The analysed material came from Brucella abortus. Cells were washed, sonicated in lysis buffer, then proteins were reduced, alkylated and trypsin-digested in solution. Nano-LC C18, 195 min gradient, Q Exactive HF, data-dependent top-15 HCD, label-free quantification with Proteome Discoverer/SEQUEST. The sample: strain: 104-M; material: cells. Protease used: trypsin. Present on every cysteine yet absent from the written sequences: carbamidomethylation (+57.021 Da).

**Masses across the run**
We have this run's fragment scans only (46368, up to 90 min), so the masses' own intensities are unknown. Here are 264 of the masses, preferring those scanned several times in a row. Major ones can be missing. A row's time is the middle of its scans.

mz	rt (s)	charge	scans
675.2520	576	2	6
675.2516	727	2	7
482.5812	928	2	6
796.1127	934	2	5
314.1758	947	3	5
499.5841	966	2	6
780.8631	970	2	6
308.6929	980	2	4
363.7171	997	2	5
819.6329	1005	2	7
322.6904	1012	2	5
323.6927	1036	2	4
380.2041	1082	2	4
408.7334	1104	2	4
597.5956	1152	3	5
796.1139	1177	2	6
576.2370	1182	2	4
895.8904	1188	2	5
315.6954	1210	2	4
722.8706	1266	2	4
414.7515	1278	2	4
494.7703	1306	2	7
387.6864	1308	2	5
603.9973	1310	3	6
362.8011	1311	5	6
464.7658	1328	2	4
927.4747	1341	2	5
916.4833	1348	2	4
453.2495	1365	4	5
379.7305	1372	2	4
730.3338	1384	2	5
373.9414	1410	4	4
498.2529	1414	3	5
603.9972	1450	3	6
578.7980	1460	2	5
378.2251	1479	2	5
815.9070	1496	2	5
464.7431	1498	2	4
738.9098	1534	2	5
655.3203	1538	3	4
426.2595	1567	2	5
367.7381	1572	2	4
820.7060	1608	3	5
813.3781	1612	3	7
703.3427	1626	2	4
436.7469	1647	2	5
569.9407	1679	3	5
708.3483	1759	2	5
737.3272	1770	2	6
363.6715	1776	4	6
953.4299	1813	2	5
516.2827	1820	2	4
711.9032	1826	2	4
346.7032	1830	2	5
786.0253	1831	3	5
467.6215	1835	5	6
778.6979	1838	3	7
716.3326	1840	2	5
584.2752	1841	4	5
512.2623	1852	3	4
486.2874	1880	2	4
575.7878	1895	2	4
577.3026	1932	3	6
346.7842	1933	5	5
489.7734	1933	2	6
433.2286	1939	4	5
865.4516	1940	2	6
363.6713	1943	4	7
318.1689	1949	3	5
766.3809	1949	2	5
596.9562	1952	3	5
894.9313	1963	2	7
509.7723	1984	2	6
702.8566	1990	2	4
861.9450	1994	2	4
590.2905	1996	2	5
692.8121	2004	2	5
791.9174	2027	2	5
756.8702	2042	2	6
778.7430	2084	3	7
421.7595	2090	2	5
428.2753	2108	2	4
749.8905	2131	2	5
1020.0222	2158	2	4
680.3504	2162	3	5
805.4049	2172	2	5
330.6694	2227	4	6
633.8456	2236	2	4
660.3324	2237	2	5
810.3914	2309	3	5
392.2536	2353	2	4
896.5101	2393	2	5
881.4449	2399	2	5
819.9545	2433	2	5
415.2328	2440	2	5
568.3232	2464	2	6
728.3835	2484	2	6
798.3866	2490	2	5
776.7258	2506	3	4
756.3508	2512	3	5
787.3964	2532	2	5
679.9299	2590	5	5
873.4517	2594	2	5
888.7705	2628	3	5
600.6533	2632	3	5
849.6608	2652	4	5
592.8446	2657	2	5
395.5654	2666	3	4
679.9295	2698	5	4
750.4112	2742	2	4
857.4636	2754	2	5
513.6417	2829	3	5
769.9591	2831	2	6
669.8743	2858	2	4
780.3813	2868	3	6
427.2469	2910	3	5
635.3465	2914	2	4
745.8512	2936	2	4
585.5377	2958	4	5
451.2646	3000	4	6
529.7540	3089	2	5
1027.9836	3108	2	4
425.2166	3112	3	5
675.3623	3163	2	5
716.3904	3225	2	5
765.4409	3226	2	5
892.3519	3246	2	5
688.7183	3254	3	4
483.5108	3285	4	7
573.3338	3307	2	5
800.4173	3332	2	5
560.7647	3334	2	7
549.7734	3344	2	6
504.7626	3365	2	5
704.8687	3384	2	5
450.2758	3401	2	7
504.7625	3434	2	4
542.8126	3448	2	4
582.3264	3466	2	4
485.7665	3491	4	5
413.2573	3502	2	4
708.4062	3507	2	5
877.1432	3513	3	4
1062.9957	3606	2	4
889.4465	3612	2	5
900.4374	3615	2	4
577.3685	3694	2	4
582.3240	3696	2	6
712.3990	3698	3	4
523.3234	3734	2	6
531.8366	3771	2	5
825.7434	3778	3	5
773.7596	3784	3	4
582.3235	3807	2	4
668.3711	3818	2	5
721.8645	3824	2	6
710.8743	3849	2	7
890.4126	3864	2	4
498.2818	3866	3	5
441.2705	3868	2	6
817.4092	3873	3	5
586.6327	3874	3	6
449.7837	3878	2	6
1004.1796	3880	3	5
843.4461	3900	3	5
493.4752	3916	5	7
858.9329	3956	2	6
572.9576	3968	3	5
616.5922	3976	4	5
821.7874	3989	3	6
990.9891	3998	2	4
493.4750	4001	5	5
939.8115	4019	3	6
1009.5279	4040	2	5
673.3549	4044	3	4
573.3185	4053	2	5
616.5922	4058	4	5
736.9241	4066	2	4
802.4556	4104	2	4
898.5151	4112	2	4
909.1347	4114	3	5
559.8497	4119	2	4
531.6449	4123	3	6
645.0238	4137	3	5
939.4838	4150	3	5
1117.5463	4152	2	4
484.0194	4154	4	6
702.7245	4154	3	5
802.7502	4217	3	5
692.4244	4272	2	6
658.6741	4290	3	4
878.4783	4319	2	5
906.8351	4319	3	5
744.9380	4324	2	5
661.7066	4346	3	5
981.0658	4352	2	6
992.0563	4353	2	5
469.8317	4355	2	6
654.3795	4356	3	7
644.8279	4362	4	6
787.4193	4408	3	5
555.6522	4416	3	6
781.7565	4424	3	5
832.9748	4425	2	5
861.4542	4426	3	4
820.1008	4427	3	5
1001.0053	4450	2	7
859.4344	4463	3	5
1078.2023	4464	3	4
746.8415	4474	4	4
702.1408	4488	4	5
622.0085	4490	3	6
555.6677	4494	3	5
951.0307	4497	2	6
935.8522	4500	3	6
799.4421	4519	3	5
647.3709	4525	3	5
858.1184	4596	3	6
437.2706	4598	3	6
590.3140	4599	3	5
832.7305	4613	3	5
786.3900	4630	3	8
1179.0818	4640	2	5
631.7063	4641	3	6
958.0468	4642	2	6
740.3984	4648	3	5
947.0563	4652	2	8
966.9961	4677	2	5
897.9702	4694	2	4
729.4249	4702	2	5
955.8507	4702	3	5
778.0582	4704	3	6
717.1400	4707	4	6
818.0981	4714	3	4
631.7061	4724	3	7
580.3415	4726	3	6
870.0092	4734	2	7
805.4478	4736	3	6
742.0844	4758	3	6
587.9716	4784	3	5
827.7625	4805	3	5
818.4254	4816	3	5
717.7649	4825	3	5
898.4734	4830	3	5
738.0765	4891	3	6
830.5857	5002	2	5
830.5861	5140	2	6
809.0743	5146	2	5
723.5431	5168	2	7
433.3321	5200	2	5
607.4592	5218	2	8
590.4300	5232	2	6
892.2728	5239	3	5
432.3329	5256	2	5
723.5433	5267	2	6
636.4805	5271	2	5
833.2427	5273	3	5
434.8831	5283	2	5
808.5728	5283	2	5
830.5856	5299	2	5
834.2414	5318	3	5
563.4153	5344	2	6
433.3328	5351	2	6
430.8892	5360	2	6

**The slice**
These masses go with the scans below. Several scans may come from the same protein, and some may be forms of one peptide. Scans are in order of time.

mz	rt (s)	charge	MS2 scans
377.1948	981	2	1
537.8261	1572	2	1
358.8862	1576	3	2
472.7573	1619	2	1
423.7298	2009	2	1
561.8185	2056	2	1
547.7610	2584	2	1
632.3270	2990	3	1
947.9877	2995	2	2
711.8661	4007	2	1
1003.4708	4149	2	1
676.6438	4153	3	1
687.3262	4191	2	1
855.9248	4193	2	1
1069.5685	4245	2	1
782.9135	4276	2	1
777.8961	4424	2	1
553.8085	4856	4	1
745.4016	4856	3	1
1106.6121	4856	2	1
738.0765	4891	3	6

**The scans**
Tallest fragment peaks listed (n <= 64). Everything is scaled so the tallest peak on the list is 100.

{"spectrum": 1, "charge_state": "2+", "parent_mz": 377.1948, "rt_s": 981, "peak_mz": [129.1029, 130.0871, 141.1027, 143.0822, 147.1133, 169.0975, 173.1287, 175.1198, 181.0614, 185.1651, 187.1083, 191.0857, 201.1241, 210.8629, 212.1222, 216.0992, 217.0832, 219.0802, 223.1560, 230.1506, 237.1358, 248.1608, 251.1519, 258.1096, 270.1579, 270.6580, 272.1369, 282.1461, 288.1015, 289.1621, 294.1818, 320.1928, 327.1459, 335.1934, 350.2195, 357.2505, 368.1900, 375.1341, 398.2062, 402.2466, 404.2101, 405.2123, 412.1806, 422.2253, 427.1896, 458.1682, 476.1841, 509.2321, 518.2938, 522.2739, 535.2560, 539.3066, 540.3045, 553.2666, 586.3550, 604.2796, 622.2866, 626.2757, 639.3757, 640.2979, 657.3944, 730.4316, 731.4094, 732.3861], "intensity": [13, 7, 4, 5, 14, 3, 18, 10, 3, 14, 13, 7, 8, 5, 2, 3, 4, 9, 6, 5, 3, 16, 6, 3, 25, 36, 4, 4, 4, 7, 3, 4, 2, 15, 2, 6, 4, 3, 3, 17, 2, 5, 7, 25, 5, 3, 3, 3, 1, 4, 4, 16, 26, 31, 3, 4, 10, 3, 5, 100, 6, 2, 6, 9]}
Assignments:
147.1133 y1
248.1608 y2
335.1934 y3
422.2253 y4
553.2666 y5
640.2979 y6
201.1241 b2
129.1029 y1-H2O
130.0871 y1-NH3
230.1506 y2-H2O
535.2560 y5-H2O
622.2866 y6-H2O
173.1287 a2
368.1900 precursor-H2O++
191.0857 internal SM-CO
219.0802 internal SM
Sequence: ISMSSTK
Reliability: 99%
Protein: 3-oxoacyl-[acyl-carrier-protein] synthase 2 (fabF, Q57EQ6)

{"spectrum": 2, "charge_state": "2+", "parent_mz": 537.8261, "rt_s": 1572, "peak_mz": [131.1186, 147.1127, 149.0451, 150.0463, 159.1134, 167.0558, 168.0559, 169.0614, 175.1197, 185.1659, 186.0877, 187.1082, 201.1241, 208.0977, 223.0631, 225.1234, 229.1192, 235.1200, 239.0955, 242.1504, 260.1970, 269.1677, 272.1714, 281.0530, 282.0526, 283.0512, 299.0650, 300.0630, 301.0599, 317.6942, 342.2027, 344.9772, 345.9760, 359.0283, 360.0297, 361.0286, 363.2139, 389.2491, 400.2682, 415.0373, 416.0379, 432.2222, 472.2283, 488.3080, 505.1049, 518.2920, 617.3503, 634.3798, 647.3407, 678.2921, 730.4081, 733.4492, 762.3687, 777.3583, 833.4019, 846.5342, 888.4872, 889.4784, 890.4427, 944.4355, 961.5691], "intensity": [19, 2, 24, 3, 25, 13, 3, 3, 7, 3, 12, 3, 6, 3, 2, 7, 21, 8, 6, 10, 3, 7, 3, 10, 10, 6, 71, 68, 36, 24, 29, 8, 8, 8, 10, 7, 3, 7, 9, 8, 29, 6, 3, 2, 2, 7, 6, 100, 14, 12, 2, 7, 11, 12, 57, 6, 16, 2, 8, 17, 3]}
Assignments:
175.1197 y1
272.1714 y2
400.2682 y3
269.1677 y4++
634.3798 y5
317.6942 y5++
733.4492 y6
846.5342 y7
961.5691 y8
229.1192 b2
342.2027 b3
617.3503 y5-NH3
201.1241 a2
363.2139 internal PHK
Sequence: IDLVPHKPR
Reliability: 99%
Protein: 3-oxoacyl-[acyl-carrier-protein] synthase 2 (fabF, Q57EQ6)
Likely interfering peptide: LQADEETLR, charge 2, m/z 537.78; its peaks: b2 242.1504, y3 389.2491, y4 518.2920, y5 647.3407, y6 762.3687, y7 833.4019

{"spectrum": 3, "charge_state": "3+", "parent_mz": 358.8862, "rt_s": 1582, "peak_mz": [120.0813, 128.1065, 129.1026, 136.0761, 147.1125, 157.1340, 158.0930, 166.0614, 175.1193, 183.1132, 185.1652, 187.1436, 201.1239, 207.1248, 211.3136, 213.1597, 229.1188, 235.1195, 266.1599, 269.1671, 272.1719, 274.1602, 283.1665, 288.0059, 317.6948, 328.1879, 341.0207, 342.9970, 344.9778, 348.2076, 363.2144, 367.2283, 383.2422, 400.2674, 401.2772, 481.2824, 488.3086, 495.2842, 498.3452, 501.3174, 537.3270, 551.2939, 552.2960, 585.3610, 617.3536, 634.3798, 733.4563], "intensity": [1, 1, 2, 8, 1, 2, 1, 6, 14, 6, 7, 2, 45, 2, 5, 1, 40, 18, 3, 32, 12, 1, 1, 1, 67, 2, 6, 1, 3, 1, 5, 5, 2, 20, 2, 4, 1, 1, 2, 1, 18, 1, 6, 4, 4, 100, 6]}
The same neutral mass as scan 2, in a different charge state and at about the same time. The peaks in common include that scan's b2, y1, y2, y3, y4++, y5 and y5++.
Assignments:
175.1193 y1
272.1719 y2
400.2674 y3
537.3270 y4
269.1671 y4++
634.3798 y5
317.6948 y5++
367.2283 y6++
481.2824 y8++
229.1188 b2
158.0930 y1-NH3
383.2422 y3-NH3
617.3536 y5-NH3
201.1239 a2
185.1652 internal LV-CO
207.1248 internal PH-CO
213.1597 internal LV
235.1195 internal PH
266.1599 internal HK
328.1879 internal DLV
363.2144 internal PHK
Sequence: IDLVPHKPR
Reliability: 99%
Protein: 3-oxoacyl-[acyl-carrier-protein] synthase 2 (fabF, Q57EQ6)

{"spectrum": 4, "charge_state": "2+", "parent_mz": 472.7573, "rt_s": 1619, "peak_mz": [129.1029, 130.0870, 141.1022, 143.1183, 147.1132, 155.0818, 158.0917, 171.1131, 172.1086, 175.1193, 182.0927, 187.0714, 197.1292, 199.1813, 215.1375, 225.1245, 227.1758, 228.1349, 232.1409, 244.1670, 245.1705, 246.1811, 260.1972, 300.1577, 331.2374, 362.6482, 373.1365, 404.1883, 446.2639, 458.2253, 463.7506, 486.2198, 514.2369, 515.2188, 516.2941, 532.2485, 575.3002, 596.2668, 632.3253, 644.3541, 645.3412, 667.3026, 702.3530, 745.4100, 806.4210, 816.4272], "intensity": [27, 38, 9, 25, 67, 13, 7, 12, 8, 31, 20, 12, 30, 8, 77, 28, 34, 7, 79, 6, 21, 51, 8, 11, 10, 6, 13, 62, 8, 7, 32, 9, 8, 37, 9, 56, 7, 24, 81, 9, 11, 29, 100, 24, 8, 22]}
Assignments:
147.1132 y1
260.1972 y2
331.2374 y3
446.2639 y4
575.3002 y5
632.3253 y6
745.4100 y7
129.1029 y1-H2O
130.0870 y1-NH3
182.0927 b2-H2O
596.2668 b6-H2O
667.3026 b7-H2O
172.1086 a2
463.7506 precursor-H2O++
300.1577 internal LGE
373.1365 internal GEDA
Sequence: QALGEDAIK
Reliability: 99%
Protein: 2-oxoglutarate dehydrogenase E1 component (BruAb2_0032, Q57A50)

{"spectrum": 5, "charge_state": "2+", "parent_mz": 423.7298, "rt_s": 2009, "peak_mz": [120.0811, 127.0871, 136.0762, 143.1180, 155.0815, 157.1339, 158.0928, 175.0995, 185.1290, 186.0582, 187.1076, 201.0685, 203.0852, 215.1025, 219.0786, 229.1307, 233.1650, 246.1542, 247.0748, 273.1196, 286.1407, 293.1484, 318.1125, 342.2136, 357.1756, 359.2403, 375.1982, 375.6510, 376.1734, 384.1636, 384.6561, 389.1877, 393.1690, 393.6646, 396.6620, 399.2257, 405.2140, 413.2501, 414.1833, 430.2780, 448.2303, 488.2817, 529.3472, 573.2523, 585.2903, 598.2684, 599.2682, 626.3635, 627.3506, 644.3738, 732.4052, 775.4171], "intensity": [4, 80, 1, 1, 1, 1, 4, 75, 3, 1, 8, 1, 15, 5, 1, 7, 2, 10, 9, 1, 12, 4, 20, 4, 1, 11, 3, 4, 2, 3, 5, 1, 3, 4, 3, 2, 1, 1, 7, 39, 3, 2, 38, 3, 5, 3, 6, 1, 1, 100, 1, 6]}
Assignments:
246.1542 y2
359.2403 y3
430.2780 y4
529.3472 y5
644.3738 y6
775.4171 y7
203.0852 b2
318.1125 b3
158.0928 y1-NH3
229.1307 y2-NH3
342.2136 y3-NH3
413.2501 y4-NH3
626.3635 y6-H2O
627.3506 y6-NH3
157.1339 internal AL-CO
185.1290 internal AL
187.1076 internal DV-CO
215.1025 internal DV
219.0786 internal MD-CO
247.0748 internal MD
286.1407 internal DVA
399.2257 internal DVAL
Sequence: AMDVALAR
Reliability: 99%
Protein: Tol-Pal system protein TolQ (tolQ, Q57BI0)

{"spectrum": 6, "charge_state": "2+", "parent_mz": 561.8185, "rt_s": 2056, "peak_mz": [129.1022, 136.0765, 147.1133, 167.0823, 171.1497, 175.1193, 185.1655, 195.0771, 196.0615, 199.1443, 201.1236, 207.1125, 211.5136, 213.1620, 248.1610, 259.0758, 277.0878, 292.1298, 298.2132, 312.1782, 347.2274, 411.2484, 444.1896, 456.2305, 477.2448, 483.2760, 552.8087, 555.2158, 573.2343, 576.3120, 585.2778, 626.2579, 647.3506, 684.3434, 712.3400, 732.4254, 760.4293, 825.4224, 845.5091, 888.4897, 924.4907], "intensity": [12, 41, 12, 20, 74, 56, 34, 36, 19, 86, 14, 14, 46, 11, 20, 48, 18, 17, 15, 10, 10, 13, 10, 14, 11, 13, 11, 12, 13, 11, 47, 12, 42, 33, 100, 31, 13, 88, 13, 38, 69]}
Assignments:
175.1193 y1
312.1782 y2
411.2484 y3
712.3400 y6
825.4224 y7
924.4907 y8
199.1443 b2
298.2132 b3
171.1497 a2
552.8087 precursor-H2O++
185.1655 internal VL-CO
213.1620 internal VL
Sequence: VVVLGEDVHR
Reliability: 99%
Protein: 2-oxoglutarate dehydrogenase E1 component (BruAb2_0032, Q57A50)
Likely interfering peptide: AYGALAVGTGSR, charge 2, m/z 561.80; its peaks: b3 292.1298, y5 477.2448, y6 576.3120, y7 647.3506, y8 760.4293, y10 888.4897

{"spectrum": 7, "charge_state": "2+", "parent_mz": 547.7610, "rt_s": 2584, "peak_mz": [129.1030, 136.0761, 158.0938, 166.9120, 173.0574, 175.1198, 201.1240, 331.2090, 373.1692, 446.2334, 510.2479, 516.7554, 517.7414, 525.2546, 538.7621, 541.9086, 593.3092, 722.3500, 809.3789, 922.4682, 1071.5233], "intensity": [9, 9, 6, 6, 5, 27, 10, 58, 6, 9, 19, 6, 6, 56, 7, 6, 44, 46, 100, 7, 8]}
Assignments:
175.1198 y1
331.2090 y3
446.2334 y4
593.3092 y5
722.3500 y6
809.3789 y7
922.4682 y8
173.0574 b2
373.1692 b4
158.0938 y1-NH3
510.2479 y9-H2O++
538.7621 precursor-H2O++
201.1240 internal LS
Sequence: GDLSEFDGVR
Reliability: 99%
Protein: 2-oxoglutarate dehydrogenase E1 component (BruAb2_0032, Q57A50)

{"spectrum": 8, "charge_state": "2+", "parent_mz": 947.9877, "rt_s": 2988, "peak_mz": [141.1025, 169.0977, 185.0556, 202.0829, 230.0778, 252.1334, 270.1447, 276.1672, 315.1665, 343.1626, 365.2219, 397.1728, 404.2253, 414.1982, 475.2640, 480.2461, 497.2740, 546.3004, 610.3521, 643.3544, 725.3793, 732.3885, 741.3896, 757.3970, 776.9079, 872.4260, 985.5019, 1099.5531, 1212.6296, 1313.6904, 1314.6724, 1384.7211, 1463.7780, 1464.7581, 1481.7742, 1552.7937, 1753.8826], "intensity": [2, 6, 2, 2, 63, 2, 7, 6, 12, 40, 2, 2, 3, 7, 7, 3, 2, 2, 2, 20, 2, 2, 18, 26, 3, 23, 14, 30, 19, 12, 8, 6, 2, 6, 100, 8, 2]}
Assignments:
276.1672 y2
404.2253 y3
475.2640 y4
546.3004 y5
643.3544 y6
757.3970 y7
872.4260 y8
985.5019 y9
1099.5531 y10
1212.6296 y11
1313.6904 y12
1384.7211 y13
1481.7742 y14
741.3896 y14++
776.9079 y15++
230.0778 b2
343.1626 b3
414.1982 b4
1464.7581 y14-NH3
732.3885 y14-H2O++
397.1728 b4-NH3
202.0829 a2
315.1665 a3
141.1025 internal AP-CO
169.0977 internal AP
252.1334 internal PAT-H2O
270.1447 internal PAT
497.2740 internal PATLN
Sequence: DNIAPATLNLDNPAAQTR
Reliability: 99%
Protein: 3-oxoacyl-[acyl-carrier-protein] synthase 2 (fabF, Q57EQ6)

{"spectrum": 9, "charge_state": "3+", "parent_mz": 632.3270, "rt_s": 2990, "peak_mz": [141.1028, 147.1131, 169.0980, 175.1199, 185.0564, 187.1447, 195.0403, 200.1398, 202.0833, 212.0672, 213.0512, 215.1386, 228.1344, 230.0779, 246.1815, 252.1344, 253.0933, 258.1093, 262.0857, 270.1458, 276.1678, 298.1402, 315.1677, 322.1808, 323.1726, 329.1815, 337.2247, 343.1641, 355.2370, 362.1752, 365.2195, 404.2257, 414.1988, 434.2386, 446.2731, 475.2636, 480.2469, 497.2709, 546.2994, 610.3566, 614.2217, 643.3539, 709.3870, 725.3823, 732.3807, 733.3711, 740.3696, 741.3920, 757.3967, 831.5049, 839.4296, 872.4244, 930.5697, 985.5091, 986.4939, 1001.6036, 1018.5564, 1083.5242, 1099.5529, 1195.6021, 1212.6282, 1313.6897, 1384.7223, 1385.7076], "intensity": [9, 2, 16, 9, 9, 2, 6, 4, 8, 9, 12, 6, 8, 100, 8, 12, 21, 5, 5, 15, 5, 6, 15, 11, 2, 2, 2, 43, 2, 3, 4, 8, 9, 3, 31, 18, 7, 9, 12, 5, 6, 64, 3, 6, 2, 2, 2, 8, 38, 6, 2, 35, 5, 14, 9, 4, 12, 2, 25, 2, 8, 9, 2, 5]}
The same neutral mass as scan 8, in a different charge state and at about the same time. Shared peaks include scan 8's y7, y8, y9, y10, y11, y12, y13 and y14++.
Assignments:
175.1199 y1
276.1678 y2
404.2257 y3
475.2636 y4
546.2994 y5
643.3539 y6
322.1808 y6++
757.3967 y7
872.4244 y8
985.5091 y9
1099.5529 y10
1212.6282 y11
1313.6897 y12
1384.7223 y13
741.3920 y14++
230.0779 b2
343.1641 b3
414.1988 b4
740.3696 y7-NH3
1195.6021 y11-NH3
732.3807 y14-H2O++
212.0672 b2-H2O
213.0512 b2-NH3
202.0833 a2
315.1677 a3
141.1028 internal AP-CO
169.0980 internal AP
187.1447 internal TL-CO
200.1398 internal NI-CO
215.1386 internal TL
228.1344 internal NI
252.1344 internal PAT-H2O
270.1458 internal PAT
329.1815 internal TLN
497.2709 internal PATLN
610.3566 internal PATLNL
Sequence: DNIAPATLNLDNPAAQTR
Reliability: 99%
Protein: 3-oxoacyl-[acyl-carrier-protein] synthase 2 (fabF, Q57EQ6)

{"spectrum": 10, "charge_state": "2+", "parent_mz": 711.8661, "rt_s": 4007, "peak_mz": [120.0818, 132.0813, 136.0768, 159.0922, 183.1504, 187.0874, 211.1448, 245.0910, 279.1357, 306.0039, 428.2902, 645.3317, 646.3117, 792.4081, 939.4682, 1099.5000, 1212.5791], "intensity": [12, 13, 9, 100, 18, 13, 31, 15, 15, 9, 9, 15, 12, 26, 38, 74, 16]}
Assignments:
645.3317 y5
792.4081 y6
939.4682 y7
1099.5000 y8
1212.5791 y9
211.1448 b2
646.3117 y10-H2O++
183.1504 a2
120.0818 imm F
Sequence: LPICFFIENNR
Reliability: 99%
Protein: 2-oxoglutarate dehydrogenase E1 component (BruAb2_0032, Q57A50)

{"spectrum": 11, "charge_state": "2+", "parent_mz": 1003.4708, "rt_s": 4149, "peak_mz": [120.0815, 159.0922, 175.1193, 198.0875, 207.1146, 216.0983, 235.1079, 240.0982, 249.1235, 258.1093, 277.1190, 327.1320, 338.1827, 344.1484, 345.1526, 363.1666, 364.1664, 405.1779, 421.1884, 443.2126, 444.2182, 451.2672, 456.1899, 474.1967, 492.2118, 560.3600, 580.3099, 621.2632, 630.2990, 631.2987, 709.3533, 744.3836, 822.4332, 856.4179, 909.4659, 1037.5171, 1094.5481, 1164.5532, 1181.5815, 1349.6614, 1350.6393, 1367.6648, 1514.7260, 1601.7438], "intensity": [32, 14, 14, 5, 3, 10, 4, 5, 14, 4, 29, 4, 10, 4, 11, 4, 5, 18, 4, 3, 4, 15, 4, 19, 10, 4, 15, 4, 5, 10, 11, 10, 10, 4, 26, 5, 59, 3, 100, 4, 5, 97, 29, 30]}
Assignments:
175.1193 y1
338.1827 y2
451.2672 y3
580.3099 y4
709.3533 y5
822.4332 y6
909.4659 y7
1094.5481 y9
1181.5815 y10
1367.6648 y11
1514.7260 y12
277.1190 b2
405.1779 b3
492.2118 b4
1164.5532 y10-NH3
1349.6614 y11-H2O
1350.6393 y11-NH3
474.1967 b4-H2O
621.2632 b5-H2O
249.1235 a2
198.0875 internal QS-H2O
207.1146 internal SF-CO
216.0983 internal QS
235.1079 internal SF
240.0982 internal EQ-H2O
258.1093 internal EQ
363.1666 internal QSF
421.1884 internal SFW
120.0815 imm F
159.0922 imm W
Sequence: FEQSFWSGQSLEELYR
Reliability: 99%
Protein: Tol-Pal system protein TolQ (tolQ, Q57BI0)

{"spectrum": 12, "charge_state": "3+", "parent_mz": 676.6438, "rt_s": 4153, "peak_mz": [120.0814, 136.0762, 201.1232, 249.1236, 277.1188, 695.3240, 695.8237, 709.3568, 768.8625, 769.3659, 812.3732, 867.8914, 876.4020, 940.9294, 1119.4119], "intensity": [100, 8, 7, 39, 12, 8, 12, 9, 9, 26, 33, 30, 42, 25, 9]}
Assignments:
695.3240 y11++
768.8625 y12++
812.3732 y13++
876.4020 y14++
940.9294 y15++
277.1188 b2
867.8914 y14-NH3++
249.1236 a2
201.1232 internal SL
120.0814 imm F
136.0762 imm Y
695.8237 y11++ isotope
Sequence: FEQSFWSGQSLEELYR + a sodium ion in place of a proton (+21.982 Da) (site open)
Reliability: 40%
Protein: Tol-Pal system protein TolQ (tolQ, Q57BI0), if the peptide is right

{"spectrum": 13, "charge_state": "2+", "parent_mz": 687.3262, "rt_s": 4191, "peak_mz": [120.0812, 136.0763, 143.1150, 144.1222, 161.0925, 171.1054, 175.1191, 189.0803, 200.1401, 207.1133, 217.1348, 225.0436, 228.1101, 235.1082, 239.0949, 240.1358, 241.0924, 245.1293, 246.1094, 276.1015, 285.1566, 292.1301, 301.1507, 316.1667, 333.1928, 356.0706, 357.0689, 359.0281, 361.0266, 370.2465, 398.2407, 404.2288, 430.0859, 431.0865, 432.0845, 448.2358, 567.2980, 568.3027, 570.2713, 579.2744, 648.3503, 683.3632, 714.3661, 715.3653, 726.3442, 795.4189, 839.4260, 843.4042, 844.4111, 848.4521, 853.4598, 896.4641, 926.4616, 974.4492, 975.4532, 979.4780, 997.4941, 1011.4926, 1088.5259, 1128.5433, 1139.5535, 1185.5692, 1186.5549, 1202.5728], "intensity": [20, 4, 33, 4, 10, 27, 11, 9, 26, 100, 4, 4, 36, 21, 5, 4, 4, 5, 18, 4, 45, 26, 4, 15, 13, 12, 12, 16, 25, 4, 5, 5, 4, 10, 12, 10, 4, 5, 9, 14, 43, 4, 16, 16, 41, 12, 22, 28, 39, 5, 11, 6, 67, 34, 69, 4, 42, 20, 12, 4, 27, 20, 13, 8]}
Assignments:
175.1191 y1
448.2358 y4
579.2744 y5
726.3442 y6
839.4260 y7
926.4616 y8
997.4941 y9
1128.5433 y10
1185.5692 y11
246.1094 b3
979.4780 y9-H2O
161.0925 a2
276.1015 internal SGM
120.0812 imm F
Sequence: TSGMASIFMAAMR
Reliability: 99%
Protein: Tol-Pal system protein TolQ (tolQ, Q57BI0)

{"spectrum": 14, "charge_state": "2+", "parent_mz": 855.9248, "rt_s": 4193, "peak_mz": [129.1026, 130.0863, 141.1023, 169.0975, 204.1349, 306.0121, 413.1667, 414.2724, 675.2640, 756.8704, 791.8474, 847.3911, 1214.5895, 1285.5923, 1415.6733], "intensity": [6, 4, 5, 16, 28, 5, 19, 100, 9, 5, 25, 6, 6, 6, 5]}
Assignments:
204.1349 y2
414.2724 y4
1214.5895 y10
129.1026 y1-H2O
130.0863 y1-NH3
141.1023 internal AP-CO
169.0975 internal AP
413.1667 internal PAED
675.2640 internal PAEDFD
Sequence: GAAPAEDFDYFIPLGK
Reliability: 60%
Protein: 2-oxoglutarate dehydrogenase E1 component (BruAb2_0032, Q57A50), if the peptide is right

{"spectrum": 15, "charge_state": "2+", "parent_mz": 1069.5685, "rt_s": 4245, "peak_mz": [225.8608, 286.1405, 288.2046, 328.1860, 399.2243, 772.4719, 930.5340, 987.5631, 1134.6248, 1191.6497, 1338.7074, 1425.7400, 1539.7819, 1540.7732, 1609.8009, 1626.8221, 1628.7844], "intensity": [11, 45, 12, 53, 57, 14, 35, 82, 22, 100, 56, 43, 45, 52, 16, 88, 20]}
Assignments:
288.2046 y2
772.4719 y7
930.5340 y9
987.5631 y10
1134.6248 y11
1191.6497 y12
1338.7074 y13
1425.7400 y14
1539.7819 y15
1626.8221 y16
328.1860 b3
399.2243 b4
1609.8009 y16-NH3
286.1405 internal DVA
1540.7732 y15 isotope
Sequence: IDVALSNSFGFGGTNASLVLR
Reliability: 99%
Protein: 3-oxoacyl-[acyl-carrier-protein] synthase 2 (fabF, Q57EQ6)

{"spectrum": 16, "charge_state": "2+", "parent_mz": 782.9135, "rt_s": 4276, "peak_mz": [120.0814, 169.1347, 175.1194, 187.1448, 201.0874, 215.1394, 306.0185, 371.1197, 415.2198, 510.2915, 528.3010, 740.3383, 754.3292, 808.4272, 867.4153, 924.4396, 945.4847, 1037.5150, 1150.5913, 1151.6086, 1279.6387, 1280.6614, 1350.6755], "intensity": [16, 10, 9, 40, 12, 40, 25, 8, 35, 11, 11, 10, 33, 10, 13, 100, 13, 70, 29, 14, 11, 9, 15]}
Assignments:
175.1194 y1
754.3292 y6
867.4153 y7
924.4396 y8
1037.5150 y9
1150.5913 y10
1279.6387 y11
1350.6755 y12
215.1394 b2
415.2198 b4
528.3010 b5
510.2915 b5-H2O
187.1448 a2
201.0874 internal AE
120.0814 imm F
Sequence: TLAEILGLSQGFCR
Reliability: 99%
Protein: 2-oxoglutarate dehydrogenase E1 component (BruAb2_0032, Q57A50)

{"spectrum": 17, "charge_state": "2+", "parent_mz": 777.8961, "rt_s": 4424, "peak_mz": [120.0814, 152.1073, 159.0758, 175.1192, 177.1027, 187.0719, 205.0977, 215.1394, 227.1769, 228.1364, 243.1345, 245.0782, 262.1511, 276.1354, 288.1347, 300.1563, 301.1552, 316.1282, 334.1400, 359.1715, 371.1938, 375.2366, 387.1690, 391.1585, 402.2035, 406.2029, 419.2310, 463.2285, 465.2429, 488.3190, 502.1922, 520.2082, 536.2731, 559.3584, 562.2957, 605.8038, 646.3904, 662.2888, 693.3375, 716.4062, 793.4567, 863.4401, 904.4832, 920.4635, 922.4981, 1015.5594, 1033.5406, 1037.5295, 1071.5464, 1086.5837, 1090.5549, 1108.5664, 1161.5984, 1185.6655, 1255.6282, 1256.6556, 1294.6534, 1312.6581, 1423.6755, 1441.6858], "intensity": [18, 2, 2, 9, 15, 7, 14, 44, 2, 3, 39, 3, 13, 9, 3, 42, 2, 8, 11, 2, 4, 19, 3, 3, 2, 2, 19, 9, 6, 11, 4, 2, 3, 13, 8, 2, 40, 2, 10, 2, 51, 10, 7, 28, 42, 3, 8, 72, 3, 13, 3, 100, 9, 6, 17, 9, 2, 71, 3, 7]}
Assignments:
175.1192 y1
262.1511 y2
375.2366 y3
488.3190 y4
559.3584 y5
646.3904 y6
793.4567 y7
922.4981 y8
1037.5295 y9
1108.5664 y10
1255.6282 y11
1312.6581 y12
1441.6858 y13
243.1345 b2
300.1563 b3
904.4832 y8-H2O
1090.5549 y10-H2O
1294.6534 y12-H2O
1423.6755 y13-H2O
215.1394 a2
159.0758 internal SA
177.1027 internal GF-CO
187.0719 internal EG
205.0977 internal GF
227.1769 internal IL
245.0782 internal DE
276.1354 internal GFA
316.1282 internal EGF-H2O
334.1400 internal EGF
419.2310 internal FSAI
120.0814 imm F
Sequence: LEGFADEFSAILSR
Reliability: 99%
Protein: Tol-Pal system protein TolQ (tolQ, Q57BI0)
Likely interfering peptide: VSNTTGGAAIGAAVGALGGLMVGGSSR, charge 3, m/z 777.74; its peaks: y4 406.2029, y5 463.2285, y6 562.2957, y7 693.3375, y9 863.4401, y10 920.4635, b13 1071.5464

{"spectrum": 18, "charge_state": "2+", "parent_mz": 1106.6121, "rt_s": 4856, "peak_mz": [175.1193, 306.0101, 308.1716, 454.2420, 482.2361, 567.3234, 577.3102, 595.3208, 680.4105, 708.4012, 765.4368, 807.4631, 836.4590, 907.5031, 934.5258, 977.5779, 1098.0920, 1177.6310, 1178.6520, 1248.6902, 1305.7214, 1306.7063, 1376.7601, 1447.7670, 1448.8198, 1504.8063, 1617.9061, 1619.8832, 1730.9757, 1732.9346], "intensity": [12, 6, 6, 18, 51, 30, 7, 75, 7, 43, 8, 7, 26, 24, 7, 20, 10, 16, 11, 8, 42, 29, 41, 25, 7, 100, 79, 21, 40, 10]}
Assignments:
175.1193 y1
807.4631 y7
977.5779 y9
1248.6902 y12
1305.7214 y13
1376.7601 y14
1447.7670 y15
1504.8063 y16
1617.9061 y17
1730.9757 y18
934.5258 y19++
482.2361 b5
595.3208 b6
708.4012 b7
765.4368 b8
836.4590 b9
907.5031 b10
577.3102 b6-H2O
454.2420 a5
567.3234 a6
680.4105 a7
1098.0920 precursor-NH3++
308.1716 internal IGH
Sequence: SSIGHLLGAAGAAEAVFSTLAIR
Reliability: 99%
Protein: 3-oxoacyl-[acyl-carrier-protein] synthase 2 (fabF, Q57EQ6)

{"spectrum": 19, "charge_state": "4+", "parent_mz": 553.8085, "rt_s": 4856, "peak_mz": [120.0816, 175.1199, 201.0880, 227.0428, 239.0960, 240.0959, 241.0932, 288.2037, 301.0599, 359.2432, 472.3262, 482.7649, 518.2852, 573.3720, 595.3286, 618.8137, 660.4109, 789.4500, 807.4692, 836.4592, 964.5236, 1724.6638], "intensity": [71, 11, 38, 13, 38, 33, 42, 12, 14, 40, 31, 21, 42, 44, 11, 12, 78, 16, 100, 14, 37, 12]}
Same neutral mass as scan 18, at another charge and at about the same time. The peaks in common include scan 18's b6, b9, y1 and y7.
Assignments:
175.1199 y1
288.2037 y2
359.2432 y3
472.3262 y4
573.3720 y5
660.4109 y6
807.4692 y7
595.3286 b6
836.4592 b9
964.5236 b11
482.7649 b11++
518.2852 b12++
201.0880 internal AE
120.0816 imm F
Sequence: SSIGHLLGAAGAAEAVFSTLAIR
Reliability: 99%
Protein: 3-oxoacyl-[acyl-carrier-protein] synthase 2 (fabF, Q57EQ6)

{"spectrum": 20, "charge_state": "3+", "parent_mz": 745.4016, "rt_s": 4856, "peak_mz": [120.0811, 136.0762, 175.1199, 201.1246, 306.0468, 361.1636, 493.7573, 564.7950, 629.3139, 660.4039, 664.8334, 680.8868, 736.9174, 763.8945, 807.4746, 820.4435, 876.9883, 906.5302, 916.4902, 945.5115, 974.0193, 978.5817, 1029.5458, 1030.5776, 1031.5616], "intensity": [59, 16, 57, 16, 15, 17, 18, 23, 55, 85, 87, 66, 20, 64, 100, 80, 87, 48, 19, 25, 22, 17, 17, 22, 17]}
Against scan 18, this peptide measures about 21.97 Da heavier. The peaks in common include that scan's y1 and y7. Shifted by that mass, divided by the ion's charge: scan 18's y19++ to 945.5115.
Assignments:
175.1199 y1
660.4039 y6
807.4746 y7
906.5302 y8
564.7950 y10++
763.8945 y16++
820.4435 y17++
876.9883 y18++
945.5115 y19++
1030.5776 y21++
629.3139 b14++
664.8334 b15++
974.0193 b21++
201.1246 internal SI
120.0811 imm F
Sequence: SSIGHLLGAAGAAEAVFSTLAIR and a sodium ion in place of a proton (+21.982 Da), position not fixed by the fragments
Reliability: 90%
Protein: 3-oxoacyl-[acyl-carrier-protein] synthase 2 (fabF, Q57EQ6)

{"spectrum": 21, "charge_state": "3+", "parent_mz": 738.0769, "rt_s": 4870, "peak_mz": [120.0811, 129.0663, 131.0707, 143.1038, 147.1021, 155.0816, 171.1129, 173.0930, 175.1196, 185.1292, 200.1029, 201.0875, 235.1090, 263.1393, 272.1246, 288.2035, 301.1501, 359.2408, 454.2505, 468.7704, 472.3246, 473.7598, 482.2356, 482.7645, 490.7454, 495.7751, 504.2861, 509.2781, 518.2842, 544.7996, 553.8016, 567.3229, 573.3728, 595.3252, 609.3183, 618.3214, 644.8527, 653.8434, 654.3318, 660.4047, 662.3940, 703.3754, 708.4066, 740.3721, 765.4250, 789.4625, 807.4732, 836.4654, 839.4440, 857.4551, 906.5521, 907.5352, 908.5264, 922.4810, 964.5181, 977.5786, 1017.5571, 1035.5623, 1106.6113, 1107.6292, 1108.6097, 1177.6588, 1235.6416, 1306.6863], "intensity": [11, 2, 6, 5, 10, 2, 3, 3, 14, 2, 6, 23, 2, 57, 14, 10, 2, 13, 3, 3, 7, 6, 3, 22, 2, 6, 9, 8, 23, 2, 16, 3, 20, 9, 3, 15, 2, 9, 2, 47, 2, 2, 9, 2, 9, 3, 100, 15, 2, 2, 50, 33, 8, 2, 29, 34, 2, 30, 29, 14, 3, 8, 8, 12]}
Same neutral mass as scan 18, at another charge and at about the same time. Recurring here: that scan's b5, b6, b7, b8, b9, y1, y7 and y9.
Assignments:
175.1196 y1
288.2035 y2
359.2408 y3
472.3246 y4
573.3728 y5
660.4047 y6
807.4732 y7
906.5521 y8
977.5786 y9
1177.6588 y11
482.2356 b5
595.3252 b6
708.4066 b7
765.4250 b8
836.4654 b9
454.2505 b10++
964.5181 b11
482.7645 b11++
1035.5623 b12
518.2842 b12++
1106.6113 b13
553.8016 b13++
1235.6416 b14
618.3214 b14++
1306.6863 b15
653.8434 b15++
703.3754 b16++
789.4625 y7-H2O
644.8527 y13-NH3++
473.7598 b11-H2O++
1017.5571 b12-H2O
509.2781 b12-H2O++
544.7996 b13-H2O++
609.3183 b14-H2O++
567.3229 a6
129.0663 internal GA
171.1129 internal IG
173.0930 internal AE-CO
185.1292 internal LA
200.1029 internal GAA
201.0875 internal AE
235.1090 internal FS
272.1246 internal AAE
120.0811 imm F
Sequence: SSIGHLLGAAGAAEAVFSTLAIR
Reliability: 99%
Protein: 3-oxoacyl-[acyl-carrier-protein] synthase 2 (fabF, Q57EQ6)

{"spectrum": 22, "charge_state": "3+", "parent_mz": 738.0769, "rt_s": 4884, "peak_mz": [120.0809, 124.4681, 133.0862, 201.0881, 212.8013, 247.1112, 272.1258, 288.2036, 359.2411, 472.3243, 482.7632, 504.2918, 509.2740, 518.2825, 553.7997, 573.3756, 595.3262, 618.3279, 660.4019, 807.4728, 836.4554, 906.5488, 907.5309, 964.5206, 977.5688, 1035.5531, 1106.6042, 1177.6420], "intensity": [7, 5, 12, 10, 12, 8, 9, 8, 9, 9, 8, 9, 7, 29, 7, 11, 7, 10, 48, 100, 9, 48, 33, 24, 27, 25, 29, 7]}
Same precursor as scan 21 and at about the same time. Recurring here: that scan's y3, y4, y5, y6, y7, y8, y9 and y11.
Assignments:
288.2036 y2
359.2411 y3
472.3243 y4
573.3756 y5
660.4019 y6
807.4728 y7
906.5488 y8
977.5688 y9
1177.6420 y11
595.3262 b6
836.4554 b9
964.5206 b11
482.7632 b11++
1035.5531 b12
518.2825 b12++
1106.6042 b13
553.7997 b13++
618.3279 b14++
509.2740 b12-H2O++
201.0881 internal AE
272.1258 internal AAE
120.0809 imm F
Sequence: SSIGHLLGAAGAAEAVFSTLAIR
Reliability: 99%
Protein: 3-oxoacyl-[acyl-carrier-protein] synthase 2 (fabF, Q57EQ6)

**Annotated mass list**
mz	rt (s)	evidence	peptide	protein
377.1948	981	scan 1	ISMSSTK	fabF
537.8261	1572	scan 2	IDLVPHKPR	fabF
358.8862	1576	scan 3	IDLVPHKPR	fabF
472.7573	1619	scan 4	QALGEDAIK	2-oxoglutarate dehydrogenase E1 component (Q57A50)
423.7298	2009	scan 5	AMDVALAR	tolQ
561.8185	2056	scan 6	VVVLGEDVHR	2-oxoglutarate dehydrogenase E1 component (Q57A50)
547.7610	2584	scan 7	GDLSEFDGVR	2-oxoglutarate dehydrogenase E1 component (Q57A50)
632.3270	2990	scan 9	DNIAPATLNLDNPAAQTR	fabF
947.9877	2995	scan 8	DNIAPATLNLDNPAAQTR	fabF
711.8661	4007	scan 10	LPICFFIENNR	2-oxoglutarate dehydrogenase E1 component (Q57A50)
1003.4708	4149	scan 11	FEQSFWSGQSLEELYR	tolQ
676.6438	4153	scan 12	FEQSFWSGQSLEELYR and a sodium ion in place of a proton (+21.982 Da), position not fixed by the fragments (only a guess)	tolQ, if the peptide is right
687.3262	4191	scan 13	TSGMASIFMAAMR	tolQ
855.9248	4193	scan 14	GAAPAEDFDYFIPLGK (uncertain)	2-oxoglutarate dehydrogenase E1 component (Q57A50), if the peptide is right
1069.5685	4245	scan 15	IDVALSNSFGFGGTNASLVLR	fabF
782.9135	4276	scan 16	TLAEILGLSQGFCR	2-oxoglutarate dehydrogenase E1 component (Q57A50)
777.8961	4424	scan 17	LEGFADEFSAILSR	tolQ
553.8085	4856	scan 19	SSIGHLLGAAGAAEAVFSTLAIR	fabF
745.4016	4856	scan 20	SSIGHLLGAAGAAEAVFSTLAIR, carrying a sodium ion in place of a proton (+21.982 Da) at an undetermined site	fabF
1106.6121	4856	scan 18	SSIGHLLGAAGAAEAVFSTLAIR	fabF
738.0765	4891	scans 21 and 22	SSIGHLLGAAGAAEAVFSTLAIR	fabF

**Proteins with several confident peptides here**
- Scans 1, 2, 3, 8, 9, 15, 18, 19, 20, 21 and 22: 5 peptides of 3-oxoacyl-[acyl-carrier-protein] synthase 2 (fabF, Q57EQ6). These scans cover residues 336-392 and 396-416 of its 420 residues.
- Scans 4, 6, 7, 10 and 16: 5 peptides of 2-oxoglutarate dehydrogenase E1 component (BruAb2_0032, Q57A50). These scans cover residues 124-137, 208-218, 323-331, 375-384 and 419-428 of its 729 residues. Scan 14 may belong here too.
- Scans 5, 11, 13 and 17: 4 peptides of Tol-Pal system protein TolQ (tolQ, Q57BI0). These scans cover residues 61-76, 83-95, 118-125 and 213-226 of its 236 residues. Scan 12 may belong here too.